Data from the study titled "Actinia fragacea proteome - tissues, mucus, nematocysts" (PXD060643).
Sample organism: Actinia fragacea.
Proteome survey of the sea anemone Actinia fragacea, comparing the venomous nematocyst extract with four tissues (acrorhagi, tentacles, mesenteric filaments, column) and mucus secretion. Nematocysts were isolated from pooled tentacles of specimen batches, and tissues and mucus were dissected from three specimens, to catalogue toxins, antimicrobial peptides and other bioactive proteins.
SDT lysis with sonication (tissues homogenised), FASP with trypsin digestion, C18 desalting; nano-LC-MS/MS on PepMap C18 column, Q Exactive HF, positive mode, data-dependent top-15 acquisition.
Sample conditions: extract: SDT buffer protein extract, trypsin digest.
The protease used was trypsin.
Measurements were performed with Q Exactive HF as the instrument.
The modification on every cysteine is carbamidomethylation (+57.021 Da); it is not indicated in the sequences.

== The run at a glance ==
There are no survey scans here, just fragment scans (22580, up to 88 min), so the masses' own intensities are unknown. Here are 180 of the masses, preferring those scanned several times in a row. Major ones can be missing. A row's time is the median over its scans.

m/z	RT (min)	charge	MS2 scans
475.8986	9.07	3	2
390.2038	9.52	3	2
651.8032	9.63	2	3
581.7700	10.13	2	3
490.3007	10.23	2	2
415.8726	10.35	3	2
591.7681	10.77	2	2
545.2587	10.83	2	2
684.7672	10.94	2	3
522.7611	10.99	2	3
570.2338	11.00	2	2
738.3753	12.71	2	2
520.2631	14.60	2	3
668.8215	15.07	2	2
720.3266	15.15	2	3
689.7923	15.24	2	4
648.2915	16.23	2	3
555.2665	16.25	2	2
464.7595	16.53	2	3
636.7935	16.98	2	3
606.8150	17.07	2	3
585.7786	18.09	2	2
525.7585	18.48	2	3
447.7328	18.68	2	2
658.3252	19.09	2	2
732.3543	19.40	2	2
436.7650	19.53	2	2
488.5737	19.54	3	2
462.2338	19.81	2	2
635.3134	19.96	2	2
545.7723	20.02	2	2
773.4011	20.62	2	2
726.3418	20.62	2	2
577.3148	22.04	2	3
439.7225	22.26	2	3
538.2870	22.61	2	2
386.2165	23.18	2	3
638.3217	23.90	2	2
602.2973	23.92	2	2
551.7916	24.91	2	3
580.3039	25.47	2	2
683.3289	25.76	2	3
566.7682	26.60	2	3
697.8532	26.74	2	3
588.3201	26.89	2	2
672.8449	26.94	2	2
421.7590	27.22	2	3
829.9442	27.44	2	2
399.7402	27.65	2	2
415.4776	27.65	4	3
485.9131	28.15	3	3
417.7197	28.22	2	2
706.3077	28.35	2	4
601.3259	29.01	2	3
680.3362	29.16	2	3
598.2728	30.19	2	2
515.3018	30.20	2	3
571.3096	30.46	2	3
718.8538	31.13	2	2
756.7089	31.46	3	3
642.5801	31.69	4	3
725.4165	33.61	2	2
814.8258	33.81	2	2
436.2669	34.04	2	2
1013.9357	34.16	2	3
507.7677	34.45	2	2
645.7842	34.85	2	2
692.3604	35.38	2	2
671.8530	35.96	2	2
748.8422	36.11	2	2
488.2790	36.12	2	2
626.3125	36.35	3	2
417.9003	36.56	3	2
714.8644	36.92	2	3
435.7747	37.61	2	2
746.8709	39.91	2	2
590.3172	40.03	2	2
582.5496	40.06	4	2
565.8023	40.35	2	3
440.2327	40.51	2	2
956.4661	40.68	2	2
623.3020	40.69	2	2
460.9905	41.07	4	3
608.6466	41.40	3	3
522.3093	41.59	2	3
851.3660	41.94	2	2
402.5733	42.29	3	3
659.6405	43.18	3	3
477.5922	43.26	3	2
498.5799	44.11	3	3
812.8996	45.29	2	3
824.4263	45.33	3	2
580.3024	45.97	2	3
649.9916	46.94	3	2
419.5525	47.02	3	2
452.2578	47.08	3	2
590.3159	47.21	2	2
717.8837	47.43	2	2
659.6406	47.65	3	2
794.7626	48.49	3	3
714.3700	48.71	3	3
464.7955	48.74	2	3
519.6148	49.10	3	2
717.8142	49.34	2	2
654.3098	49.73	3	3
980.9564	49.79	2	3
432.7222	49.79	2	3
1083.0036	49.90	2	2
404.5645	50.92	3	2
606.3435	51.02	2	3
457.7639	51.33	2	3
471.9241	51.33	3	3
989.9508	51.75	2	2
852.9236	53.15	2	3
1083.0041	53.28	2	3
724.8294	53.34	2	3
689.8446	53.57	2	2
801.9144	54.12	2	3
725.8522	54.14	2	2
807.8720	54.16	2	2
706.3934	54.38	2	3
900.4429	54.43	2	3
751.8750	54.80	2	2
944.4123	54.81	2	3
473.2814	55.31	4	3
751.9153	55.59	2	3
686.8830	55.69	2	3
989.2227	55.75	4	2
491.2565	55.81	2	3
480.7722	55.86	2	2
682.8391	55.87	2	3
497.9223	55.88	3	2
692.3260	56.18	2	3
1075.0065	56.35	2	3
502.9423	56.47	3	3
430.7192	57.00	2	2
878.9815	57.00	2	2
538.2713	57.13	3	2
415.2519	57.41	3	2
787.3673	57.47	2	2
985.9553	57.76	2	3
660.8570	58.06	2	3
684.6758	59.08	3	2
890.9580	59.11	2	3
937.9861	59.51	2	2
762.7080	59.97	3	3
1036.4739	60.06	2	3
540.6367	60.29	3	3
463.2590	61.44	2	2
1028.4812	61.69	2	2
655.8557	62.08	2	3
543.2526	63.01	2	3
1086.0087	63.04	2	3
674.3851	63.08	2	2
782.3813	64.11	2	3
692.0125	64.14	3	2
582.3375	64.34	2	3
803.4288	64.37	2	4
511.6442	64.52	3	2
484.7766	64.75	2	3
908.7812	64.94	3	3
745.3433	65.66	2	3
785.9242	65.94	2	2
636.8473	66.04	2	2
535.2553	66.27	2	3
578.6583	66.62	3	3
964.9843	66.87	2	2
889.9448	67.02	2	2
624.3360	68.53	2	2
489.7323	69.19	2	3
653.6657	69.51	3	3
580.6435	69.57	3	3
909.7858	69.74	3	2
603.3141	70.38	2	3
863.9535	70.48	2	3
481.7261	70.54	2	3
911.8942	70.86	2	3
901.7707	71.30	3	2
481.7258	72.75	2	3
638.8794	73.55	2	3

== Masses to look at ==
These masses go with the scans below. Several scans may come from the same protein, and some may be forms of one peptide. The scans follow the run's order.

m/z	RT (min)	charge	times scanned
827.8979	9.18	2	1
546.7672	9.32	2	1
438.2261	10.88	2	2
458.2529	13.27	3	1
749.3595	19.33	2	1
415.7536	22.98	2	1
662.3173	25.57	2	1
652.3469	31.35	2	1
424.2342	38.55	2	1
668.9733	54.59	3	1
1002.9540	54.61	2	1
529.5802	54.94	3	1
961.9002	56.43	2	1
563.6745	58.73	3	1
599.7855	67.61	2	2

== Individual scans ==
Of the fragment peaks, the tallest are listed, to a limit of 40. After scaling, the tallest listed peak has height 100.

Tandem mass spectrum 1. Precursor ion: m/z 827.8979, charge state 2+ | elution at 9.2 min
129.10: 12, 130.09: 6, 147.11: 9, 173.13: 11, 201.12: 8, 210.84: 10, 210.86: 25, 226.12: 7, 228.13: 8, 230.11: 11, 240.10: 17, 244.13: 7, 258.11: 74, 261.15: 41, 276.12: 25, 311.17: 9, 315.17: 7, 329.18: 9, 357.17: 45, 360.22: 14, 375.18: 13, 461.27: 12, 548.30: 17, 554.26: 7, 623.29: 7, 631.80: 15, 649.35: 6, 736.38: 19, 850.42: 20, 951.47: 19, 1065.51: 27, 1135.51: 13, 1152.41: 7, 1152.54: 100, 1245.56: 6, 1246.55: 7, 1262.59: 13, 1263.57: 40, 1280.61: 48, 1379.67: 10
Suggested sequence: SSTVQSNTNSTSTVNK
Reliability: very high, 99%
Other candidates: none found
From: E3 ubiquitin-protein ligase UBR4-like isoform X1 (LOC116290180, A0A6P8HBM5, Actinia tenebrosa)
Interpreted peaks: 129.10 y1-H2O | 130.09 y1-NH3 | 147.11 y1 | 173.13 internal TV-CO | 201.12 internal TV | 228.13 internal VQ | 244.13 y2-NH3 | 258.11 b3-H2O | 261.15 y2 | 276.12 b3 | 311.17 internal TVQ-H2O | 315.17 internal VQS | 329.18 internal TVQ | 357.17 b4-H2O | 360.22 y3 | 375.18 b4 | 461.27 y4 | 548.30 y5 | 631.80 y12-H2O^2 | 649.35 y6 | 736.38 y7 | 850.42 y8 | 951.47 y9 | 1065.51 y10 | 1135.51 y11-NH3 | 1152.54 y11 | 1262.59 y12-H2O | 1263.57 y12-NH3 | 1280.61 y12 | 1379.67 y13

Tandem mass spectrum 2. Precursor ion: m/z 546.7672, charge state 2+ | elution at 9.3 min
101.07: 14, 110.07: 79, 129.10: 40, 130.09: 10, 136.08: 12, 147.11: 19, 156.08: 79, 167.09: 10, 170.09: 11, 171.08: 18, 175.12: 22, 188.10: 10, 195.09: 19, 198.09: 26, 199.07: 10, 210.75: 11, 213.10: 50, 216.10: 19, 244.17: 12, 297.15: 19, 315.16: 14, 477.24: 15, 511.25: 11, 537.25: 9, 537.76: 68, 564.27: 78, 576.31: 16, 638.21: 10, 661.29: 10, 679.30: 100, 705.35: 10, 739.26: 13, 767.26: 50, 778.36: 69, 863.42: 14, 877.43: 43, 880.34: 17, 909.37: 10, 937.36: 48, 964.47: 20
Suggested sequence: QSVVDSSSQR
Reliability: very high, 99%
Other candidates: none found
From: Coiled-coil domain-containing protein 22 homolog (LOC116292606, A0A6P8HHD1, Actinia tenebrosa)
Interpreted peaks: 101.07 a1 | 175.12 y1 | 188.10 a2 | 198.09 b2-H2O | 199.07 b2-NH3 | 216.10 b2 | 297.15 b3-H2O | 315.16 b3 | 477.24 y4 | 511.25 b5-H2O | 537.76 p-H2O^2 | 564.27 y5 | 661.29 y6-H2O | 679.30 y6 | 778.36 y7 | 877.43 y8 | 964.47 y9

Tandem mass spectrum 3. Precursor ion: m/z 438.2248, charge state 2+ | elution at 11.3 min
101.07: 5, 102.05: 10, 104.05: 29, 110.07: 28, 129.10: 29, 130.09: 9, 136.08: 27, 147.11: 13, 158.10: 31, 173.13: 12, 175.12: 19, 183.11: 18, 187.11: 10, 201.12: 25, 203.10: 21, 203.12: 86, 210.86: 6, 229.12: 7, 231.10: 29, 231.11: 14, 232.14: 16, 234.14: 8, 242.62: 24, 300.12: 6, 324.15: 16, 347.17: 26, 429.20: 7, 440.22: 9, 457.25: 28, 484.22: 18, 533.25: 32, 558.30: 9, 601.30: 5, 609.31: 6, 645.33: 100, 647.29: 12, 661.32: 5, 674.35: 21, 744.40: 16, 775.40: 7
Suggested sequence: MVSTPANR
Reliability: very high, 99%
Other candidates: none found
From: Acidic mammalian chitinase-like (LOC116288316, A0A6P8HE76, Actinia tenebrosa)
Interpreted peaks: 104.05 immonium M | 175.12 y1 | 203.12 a2 | 231.11 b2 | 440.22 y4-NH3 | 457.25 y4 | 558.30 y5 | 645.33 y6 | 744.40 y7

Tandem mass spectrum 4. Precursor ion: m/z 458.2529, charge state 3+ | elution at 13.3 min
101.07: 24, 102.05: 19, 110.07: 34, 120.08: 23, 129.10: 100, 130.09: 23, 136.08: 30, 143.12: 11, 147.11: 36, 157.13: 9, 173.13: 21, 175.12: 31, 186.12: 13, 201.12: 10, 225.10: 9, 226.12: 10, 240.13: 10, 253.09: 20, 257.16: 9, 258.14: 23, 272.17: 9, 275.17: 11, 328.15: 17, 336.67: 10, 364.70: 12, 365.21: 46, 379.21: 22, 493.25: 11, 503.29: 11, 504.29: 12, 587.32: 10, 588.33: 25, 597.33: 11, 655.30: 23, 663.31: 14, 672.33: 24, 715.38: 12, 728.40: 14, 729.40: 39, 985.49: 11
Suggested sequence: KREEEIEALQK
Reliability: very high, 99%
Other candidates: none found
From: Coiled-coil domain-containing protein 22 homolog (LOC116292606, A0A6P8HHD1, Actinia tenebrosa)
Interpreted peaks: 101.07 immonium Q | 102.05 immonium E | 129.10 y1-H2O | 130.09 y1-NH3 | 147.11 y1 | 257.16 y2-H2O | 258.14 y2-NH3 | 275.17 y2 | 328.15 b5-NH3^2 | 336.67 b5^2 | 493.25 b8^2 | 588.33 y5 | 655.30 b5-NH3 | 672.33 b5 | 985.49 b8

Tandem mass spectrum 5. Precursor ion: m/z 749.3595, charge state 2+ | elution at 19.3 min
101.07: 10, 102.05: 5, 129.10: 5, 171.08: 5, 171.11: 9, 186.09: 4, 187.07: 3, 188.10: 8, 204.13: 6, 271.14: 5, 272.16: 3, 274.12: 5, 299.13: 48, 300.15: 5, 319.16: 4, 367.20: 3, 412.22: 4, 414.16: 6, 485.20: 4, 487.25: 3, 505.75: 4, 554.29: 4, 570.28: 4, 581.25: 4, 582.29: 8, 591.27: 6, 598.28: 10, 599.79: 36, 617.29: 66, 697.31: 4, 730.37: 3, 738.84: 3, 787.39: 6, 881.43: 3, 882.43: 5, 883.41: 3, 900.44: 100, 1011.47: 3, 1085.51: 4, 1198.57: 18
Suggested sequence: IGEP[Oxidation]GQP[Oxidation]GLP[Oxidation]GQDGK
Reliability: moderate, 75%
Other candidates: none found
From: Collagen alpha-5(IV) chain-like (LOC116303504, A0A6P8IPW2, Actinia tenebrosa), if the peptide is right
Interpreted peaks: 101.07 immonium Q | 102.05 immonium E | 129.10 y1-H2O | 171.08 internal P[Oxidation]G | 171.11 b2 | 186.09 internal GQ | 187.07 internal GE | 204.13 y2 | 272.16 a3 | 299.13 internal P[Oxidation]GQ | 300.15 b3 | 319.16 y3 | 412.22 internal QP[Oxidation]GL | 414.16 internal P[Oxidation]GQD | 505.75 y10-H2O^2 | 570.28 a6 | 581.25 b6-NH3 | 582.29 internal P[Oxidation]GQP[Oxidation]GL | 591.27 y12-NH3^2 | 598.28 b6 | 599.79 y12^2 | 617.29 y6 | 730.37 y7 | 787.39 y8 | 881.43 b9 | 882.43 y9-H2O | 883.41 y9-NH3 | 900.44 y9 | 1011.47 y10-NH3 | 1085.51 y11 | 1198.57 y12

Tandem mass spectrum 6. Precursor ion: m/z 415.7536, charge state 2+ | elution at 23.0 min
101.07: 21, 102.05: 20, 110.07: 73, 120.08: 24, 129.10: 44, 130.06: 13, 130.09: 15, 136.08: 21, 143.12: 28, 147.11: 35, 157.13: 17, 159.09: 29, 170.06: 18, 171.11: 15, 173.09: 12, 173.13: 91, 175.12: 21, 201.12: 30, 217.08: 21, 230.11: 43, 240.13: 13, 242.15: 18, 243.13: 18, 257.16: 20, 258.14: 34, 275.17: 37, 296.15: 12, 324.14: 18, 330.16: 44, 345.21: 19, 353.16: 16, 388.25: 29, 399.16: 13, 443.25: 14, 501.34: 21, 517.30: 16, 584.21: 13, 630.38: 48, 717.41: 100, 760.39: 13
Suggested sequence: ISELLQK
Reliability: very high, 99%
Other candidates: none found
From: peptidylprolyl isomerase (LOC116308236, A0A6P8J4C0, Actinia tenebrosa)
Interpreted peaks: 101.07 immonium Q | 102.05 immonium E | 129.10 y1-H2O | 130.09 y1-NH3 | 147.11 y1 | 173.13 a2 | 201.12 b2 | 217.08 internal SE | 242.15 internal LQ | 243.13 internal EL | 257.16 y2-H2O | 258.14 y2-NH3 | 275.17 y2 | 330.16 b3 | 388.25 y3 | 443.25 b4 | 501.34 y4 | 630.38 y5 | 717.41 y6

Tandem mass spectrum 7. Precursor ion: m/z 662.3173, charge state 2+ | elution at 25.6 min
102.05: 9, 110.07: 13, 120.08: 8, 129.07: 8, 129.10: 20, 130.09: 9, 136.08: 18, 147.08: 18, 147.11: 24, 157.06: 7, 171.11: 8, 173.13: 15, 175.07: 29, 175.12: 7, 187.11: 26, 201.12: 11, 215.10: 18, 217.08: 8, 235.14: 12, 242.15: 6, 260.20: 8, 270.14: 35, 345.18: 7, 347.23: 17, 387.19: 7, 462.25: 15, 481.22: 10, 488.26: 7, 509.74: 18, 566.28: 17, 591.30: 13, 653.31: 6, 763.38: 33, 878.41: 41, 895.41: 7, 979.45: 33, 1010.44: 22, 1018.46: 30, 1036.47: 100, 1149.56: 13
Suggested sequence: SSLGTDTAEDSIK
Reliability: very high, 99%
Other candidates: none found
From: Prefoldin subunit 3 (LOC116286305, A0A6P8H7D5, Actinia tenebrosa)
Interpreted peaks: 102.05 immonium E | 129.10 y1-H2O | 130.09 y1-NH3 | 147.08 a2 | 147.11 y1 | 157.06 b2-H2O | 171.11 internal LG | 173.13 internal SL-CO | 175.07 b2 | 201.12 internal SL | 217.08 internal TD | 260.20 y2 | 270.14 b3-H2O | 345.18 b4 | 347.23 y3 | 387.19 internal LGTD | 462.25 y4 | 481.22 y9-H2O^2 | 509.74 y10-H2O^2 | 566.28 y11-H2O^2 | 591.30 y5 | 653.31 p-H2O^2 | 763.38 y7 | 878.41 y8 | 979.45 y9 | 1018.46 y10-H2O | 1036.47 y10 | 1149.56 y11

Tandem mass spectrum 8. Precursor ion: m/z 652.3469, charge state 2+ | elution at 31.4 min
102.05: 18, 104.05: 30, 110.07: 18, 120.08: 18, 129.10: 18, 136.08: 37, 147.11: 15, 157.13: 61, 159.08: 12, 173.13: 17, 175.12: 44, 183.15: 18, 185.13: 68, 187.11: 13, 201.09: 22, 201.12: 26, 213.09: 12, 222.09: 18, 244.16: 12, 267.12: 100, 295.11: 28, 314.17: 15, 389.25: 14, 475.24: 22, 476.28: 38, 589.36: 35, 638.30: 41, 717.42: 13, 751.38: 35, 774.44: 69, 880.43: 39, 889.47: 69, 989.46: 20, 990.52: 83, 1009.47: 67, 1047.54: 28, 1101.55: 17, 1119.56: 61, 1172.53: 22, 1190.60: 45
Suggested sequence: IAETDGQLSTLR
Reliability: very high, 99%
Other candidates: none found
From: peptidylprolyl isomerase (LOC116308236, A0A6P8J4C0, Actinia tenebrosa)
Interpreted peaks: 102.05 immonium E | 157.13 a2 | 173.13 internal LS-CO | 175.12 y1 | 185.13 b2 | 201.09 internal AE | 201.12 internal LS | 314.17 b3 | 389.25 y3 | 476.28 y4 | 589.36 y5 | 717.42 y6 | 774.44 y7 | 889.47 y8 | 990.52 y9 | 1101.55 y10-H2O | 1119.56 y10 | 1190.60 y11

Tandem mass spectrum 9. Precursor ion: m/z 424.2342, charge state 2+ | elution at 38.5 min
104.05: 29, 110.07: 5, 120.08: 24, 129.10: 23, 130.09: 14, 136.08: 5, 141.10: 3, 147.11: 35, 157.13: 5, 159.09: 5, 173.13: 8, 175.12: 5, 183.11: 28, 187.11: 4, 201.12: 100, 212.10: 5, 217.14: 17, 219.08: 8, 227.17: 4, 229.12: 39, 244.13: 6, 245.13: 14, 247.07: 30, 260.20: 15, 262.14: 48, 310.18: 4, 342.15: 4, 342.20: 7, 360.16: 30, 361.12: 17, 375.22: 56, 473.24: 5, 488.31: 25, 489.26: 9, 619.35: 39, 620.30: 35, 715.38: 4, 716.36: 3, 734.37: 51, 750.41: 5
Suggested sequence: LDMLLDK
Reliability: very high, 99%
Other candidates: none found
From: E3 ubiquitin-protein ligase UBR4-like isoform X1 (LOC116290180, A0A6P8HBM5, Actinia tenebrosa)
Interpreted peaks: 104.05 immonium M | 129.10 y1-H2O | 130.09 y1-NH3 | 147.11 y1 | 201.12 a2 | 217.14 internal ML-CO | 219.08 internal DM-CO | 227.17 internal LL | 229.12 b2 | 244.13 y2-H2O | 245.13 internal ML | 247.07 internal DM | 262.14 y2 | 310.18 y5^2 | 342.15 b3-H2O | 342.20 internal LLD | 360.16 b3 | 375.22 y3 | 473.24 b4 | 488.31 y4 | 619.35 y5 | 716.36 y6-H2O | 734.37 y6

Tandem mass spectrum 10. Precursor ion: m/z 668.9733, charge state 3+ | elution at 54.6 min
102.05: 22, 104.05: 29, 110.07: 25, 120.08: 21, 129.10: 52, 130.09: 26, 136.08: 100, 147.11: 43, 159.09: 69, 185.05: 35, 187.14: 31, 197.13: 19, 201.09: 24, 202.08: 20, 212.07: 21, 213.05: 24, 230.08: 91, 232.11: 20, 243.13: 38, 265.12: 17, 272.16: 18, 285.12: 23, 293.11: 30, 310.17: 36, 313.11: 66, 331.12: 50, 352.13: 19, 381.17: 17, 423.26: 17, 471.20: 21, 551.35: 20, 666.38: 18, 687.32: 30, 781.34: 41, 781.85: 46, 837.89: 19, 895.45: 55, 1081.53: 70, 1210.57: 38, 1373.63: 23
Suggested sequence: DNTLGMYEWNDDKLYK
Reliability: very high, 99%
Other candidates: none found
From: Acidic mammalian chitinase-like (LOC116288316, A0A6P8HE76, Actinia tenebrosa)
Interpreted peaks: 102.05 immonium E | 104.05 immonium M | 129.10 y1-H2O | 130.09 y1-NH3 | 136.08 immonium Y | 147.11 y1 | 159.09 immonium W | 202.08 a2 | 212.07 b2-H2O | 213.05 b2-NH3 | 230.08 b2 | 265.12 internal YE-CO | 272.16 internal TLG | 293.11 internal YE | 310.17 y2 | 313.11 b3-H2O | 331.12 b3 | 352.13 internal GMY | 423.26 y3 | 551.35 y4 | 666.38 y5 | 687.32 y10^2 | 837.89 y13^2 | 895.45 y7 | 1081.53 y8 | 1210.57 y9 | 1373.63 y10

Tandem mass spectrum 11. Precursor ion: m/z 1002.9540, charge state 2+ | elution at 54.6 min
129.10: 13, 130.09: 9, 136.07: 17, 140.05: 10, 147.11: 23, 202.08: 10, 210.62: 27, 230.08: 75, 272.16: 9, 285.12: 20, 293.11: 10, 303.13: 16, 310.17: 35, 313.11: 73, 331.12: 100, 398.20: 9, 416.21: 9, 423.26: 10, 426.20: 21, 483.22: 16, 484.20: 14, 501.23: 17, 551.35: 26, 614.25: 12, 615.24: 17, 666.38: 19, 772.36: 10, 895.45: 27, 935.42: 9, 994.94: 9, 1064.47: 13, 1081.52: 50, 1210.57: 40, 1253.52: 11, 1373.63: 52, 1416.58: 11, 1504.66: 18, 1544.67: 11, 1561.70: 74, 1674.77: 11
The same neutral mass as scan 10, at another charge and at about the same time. Recurring here: that scan's y2, y3, y4, y5, y7, y8, y9 and y10.
Suggested sequence: DNTLGMYEWNDDKLYK
Reliability: very high, 99%
Other candidates: none found
From: Acidic mammalian chitinase-like (LOC116288316, A0A6P8HE76, Actinia tenebrosa)
Interpreted peaks: 129.10 y1-H2O | 130.09 y1-NH3 | 136.07 immonium Y | 147.11 y1 | 202.08 a2 | 230.08 b2 | 272.16 internal TLG | 293.11 internal YE | 303.13 a3 | 310.17 y2 | 313.11 b3-H2O | 331.12 b3 | 423.26 y3 | 426.20 b4-H2O | 483.22 b5-H2O | 484.20 b5-NH3 | 501.23 b5 | 551.35 y4 | 614.25 b6-H2O | 615.24 b6-NH3 | 666.38 y5 | 895.45 y7 | 1081.52 y8 | 1210.57 y9 | 1373.63 y10 | 1504.66 y11 | 1544.67 y12-NH3 | 1561.70 y12 | 1674.77 y13

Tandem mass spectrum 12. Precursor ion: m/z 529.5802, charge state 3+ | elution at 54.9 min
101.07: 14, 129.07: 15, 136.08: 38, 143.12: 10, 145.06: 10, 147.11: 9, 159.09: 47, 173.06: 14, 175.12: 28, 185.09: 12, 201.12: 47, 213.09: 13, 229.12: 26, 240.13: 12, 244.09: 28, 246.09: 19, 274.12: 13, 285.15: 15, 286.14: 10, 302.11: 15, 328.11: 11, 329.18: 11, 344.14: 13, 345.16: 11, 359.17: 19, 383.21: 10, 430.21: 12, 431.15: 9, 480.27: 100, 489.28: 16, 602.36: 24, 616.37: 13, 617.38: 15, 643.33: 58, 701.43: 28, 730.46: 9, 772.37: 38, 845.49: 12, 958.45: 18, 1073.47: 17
Suggested sequence: DGLDLDWEYPAHR
Reliability: very high, 99%
Other candidates: none found
From: Acidic mammalian chitinase-like (LOC116288316, A0A6P8HE76, Actinia tenebrosa)
Interpreted peaks: 136.08 immonium Y | 145.06 a2 | 159.09 immonium W | 173.06 b2 | 175.12 y1 | 201.12 internal LD-CO | 229.12 internal LD | 274.12 internal DW-CO | 286.14 b3 | 302.11 internal DW | 344.14 internal DLD | 383.21 y3 | 431.15 internal DWE | 480.27 y4 | 643.33 y5 | 772.37 y6 | 958.45 y7 | 1073.47 y8

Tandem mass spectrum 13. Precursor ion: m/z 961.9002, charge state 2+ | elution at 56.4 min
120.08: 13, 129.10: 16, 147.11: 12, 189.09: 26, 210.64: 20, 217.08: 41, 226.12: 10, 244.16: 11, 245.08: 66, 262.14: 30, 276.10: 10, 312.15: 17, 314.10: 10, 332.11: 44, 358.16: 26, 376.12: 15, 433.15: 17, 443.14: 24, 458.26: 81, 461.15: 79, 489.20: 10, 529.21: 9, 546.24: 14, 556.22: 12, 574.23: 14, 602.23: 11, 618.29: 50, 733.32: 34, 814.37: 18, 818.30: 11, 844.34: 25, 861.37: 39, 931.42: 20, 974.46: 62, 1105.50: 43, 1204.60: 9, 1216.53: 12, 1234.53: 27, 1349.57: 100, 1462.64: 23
Suggested sequence: SEDEIDEMLQDCPVDK
Reliability: very high, 99%
Other candidates: none found
From: Myosin regulatory light polypeptide 9-like (LOC116302469, A0A6P8ILE7, Actinia tenebrosa)
Interpreted peaks: 129.10 y1-H2O | 147.11 y1 | 189.09 a2 | 217.08 b2 | 245.08 internal ED | 262.14 y2 | 312.15 internal PVD | 314.10 b3-H2O | 332.11 b3 | 358.16 internal DEI | 376.12 internal DEM | 433.15 a4 | 443.14 b4-H2O | 458.26 y4 | 461.15 b4 | 489.20 internal IDEM | 546.24 a5 | 556.22 b5-H2O | 574.23 b5 | 618.29 y5 | 733.32 y6 | 818.30 b7 | 844.34 y7-NH3 | 861.37 y7 | 974.46 y8 | 1105.50 y9 | 1216.53 y10-H2O | 1234.53 y10 | 1349.57 y11 | 1462.64 y12

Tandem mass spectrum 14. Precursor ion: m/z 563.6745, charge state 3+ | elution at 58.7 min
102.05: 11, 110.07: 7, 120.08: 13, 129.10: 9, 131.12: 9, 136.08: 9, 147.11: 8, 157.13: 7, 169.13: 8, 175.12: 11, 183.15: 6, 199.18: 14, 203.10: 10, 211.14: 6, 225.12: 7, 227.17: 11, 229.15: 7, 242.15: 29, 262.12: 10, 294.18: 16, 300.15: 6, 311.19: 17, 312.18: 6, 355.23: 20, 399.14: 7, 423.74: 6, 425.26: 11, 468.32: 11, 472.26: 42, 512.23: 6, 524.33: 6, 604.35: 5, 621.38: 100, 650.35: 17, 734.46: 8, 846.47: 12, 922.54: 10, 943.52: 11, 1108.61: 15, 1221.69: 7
Suggested sequence: IQLIIGESTIPVIHR
Reliability: very high, 99%
Other candidates: none found
From: E3 ubiquitin-protein ligase UBR4-like isoform X1 (LOC116290180, A0A6P8HBM5, Actinia tenebrosa)
Interpreted peaks: 102.05 immonium E | 110.07 immonium H | 175.12 y1 | 183.15 internal IP-CO | 199.18 internal LI-CO | 211.14 internal IP | 225.12 b2-NH3 | 227.17 internal LI | 242.15 b2 | 300.15 internal IGE | 311.19 y5^2 | 312.18 y2 | 355.23 b3 | 425.26 y3 | 468.32 b4 | 524.33 y4 | 604.35 y5-NH3 | 621.38 y5 | 734.46 y6 | 922.54 y8 | 1108.61 y10 | 1221.69 y11

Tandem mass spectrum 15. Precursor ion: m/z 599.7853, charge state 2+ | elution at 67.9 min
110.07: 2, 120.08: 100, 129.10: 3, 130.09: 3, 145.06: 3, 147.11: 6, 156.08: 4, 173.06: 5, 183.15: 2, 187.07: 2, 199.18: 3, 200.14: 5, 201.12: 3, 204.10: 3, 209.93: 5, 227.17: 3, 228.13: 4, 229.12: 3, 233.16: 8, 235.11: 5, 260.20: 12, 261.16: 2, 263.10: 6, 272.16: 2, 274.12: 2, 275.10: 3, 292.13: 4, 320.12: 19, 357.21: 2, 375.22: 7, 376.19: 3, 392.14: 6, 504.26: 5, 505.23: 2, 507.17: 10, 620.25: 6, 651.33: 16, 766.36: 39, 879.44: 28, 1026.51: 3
Suggested sequence: DGFIDFEDLK
Reliability: very high, 99%
Other candidates: none found
From: Myosin regulatory light polypeptide 9-like (LOC116302469, A0A6P8ILE7, Actinia tenebrosa)
Interpreted peaks: 120.08 immonium F | 129.10 y1-H2O | 130.09 y1-NH3 | 145.06 a2 | 147.11 y1 | 173.06 b2 | 201.12 internal ID-CO | 229.12 internal ID | 233.16 internal FI-CO | 235.11 internal DF-CO | 260.20 y2 | 261.16 internal FI | 263.10 internal DF | 292.13 a3 | 320.12 b3 | 357.21 y3-H2O | 375.22 y3 | 376.19 internal FID | 392.14 internal DFE | 504.26 y4 | 505.23 internal IDFE | 507.17 internal DFED | 651.33 y5 | 766.36 y6 | 879.44 y7 | 1026.51 y8

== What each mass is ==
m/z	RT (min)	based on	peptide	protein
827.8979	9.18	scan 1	SSTVQSNTNSTSTVNK	E3 ubiquitin-protein ligase UBR4-like isoform X1 (A0A6P8HBM5)
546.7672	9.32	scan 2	QSVVDSSSQR	Coiled-coil domain-containing protein 22 homolog (A0A6P8HHD1)
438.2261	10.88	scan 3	MVSTPANR	Acidic mammalian chitinase-like (A0A6P8HE76)
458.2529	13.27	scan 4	KREEEIEALQK	Coiled-coil domain-containing protein 22 homolog (A0A6P8HHD1)
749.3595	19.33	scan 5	IGEP[Oxidation]GQP[Oxidation]GLP[Oxidation]GQDGK (uncertain)	Collagen alpha-5(IV) chain-like (A0A6P8IPW2), if the peptide is right
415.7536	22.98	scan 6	ISELLQK	peptidylprolyl isomerase (A0A6P8J4C0)
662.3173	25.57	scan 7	SSLGTDTAEDSIK	Prefoldin subunit 3 (A0A6P8H7D5)
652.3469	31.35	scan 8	IAETDGQLSTLR	peptidylprolyl isomerase (A0A6P8J4C0)
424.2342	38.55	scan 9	LDMLLDK	E3 ubiquitin-protein ligase UBR4-like isoform X1 (A0A6P8HBM5)
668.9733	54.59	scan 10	DNTLGMYEWNDDKLYK	Acidic mammalian chitinase-like (A0A6P8HE76)
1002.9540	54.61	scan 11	DNTLGMYEWNDDKLYK	Acidic mammalian chitinase-like (A0A6P8HE76)
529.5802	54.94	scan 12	DGLDLDWEYPAHR	Acidic mammalian chitinase-like (A0A6P8HE76)
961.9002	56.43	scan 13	SEDEIDEMLQDCPVDK	Myosin regulatory light polypeptide 9-like (A0A6P8ILE7)
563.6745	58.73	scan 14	IQLIIGESTIPVIHR	E3 ubiquitin-protein ligase UBR4-like isoform X1 (A0A6P8HBM5)
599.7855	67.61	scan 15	DGFIDFEDLK	Myosin regulatory light polypeptide 9-like (A0A6P8ILE7)

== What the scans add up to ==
- Scans 1, 9 and 14: 3 peptides of E3 ubiquitin-protein ligase UBR4-like isoform X1 (LOC116290180, A0A6P8HBM5, Actinia tenebrosa). These scans cover residues 1173-1188, 1988-1994 and 2135-2149 of its 2584 residues.
- Scans 2 and 4: 2 peptides of Coiled-coil domain-containing protein 22 homolog (LOC116292606, A0A6P8HHD1, Actinia tenebrosa). These scans cover residues 341-351 and 416-425 of its 641 residues.
- Scans 3, 10, 11 and 12: 3 peptides of Acidic mammalian chitinase-like (LOC116288316, A0A6P8HE76, Actinia tenebrosa). These scans cover residues 62-77, 111-118 and 135-147 of its 428 residues.
- Scans 6 and 8: 2 peptides of peptidylprolyl isomerase (LOC116308236, A0A6P8J4C0, Actinia tenebrosa). These scans cover residues 613-619 and 670-681 of its 1296 residues.
- Scans 13 and 15: 2 peptides of Myosin regulatory light polypeptide 9-like (LOC116302469, A0A6P8ILE7, Actinia tenebrosa). These scans cover residues 45-54 and 135-150 of its 177 residues.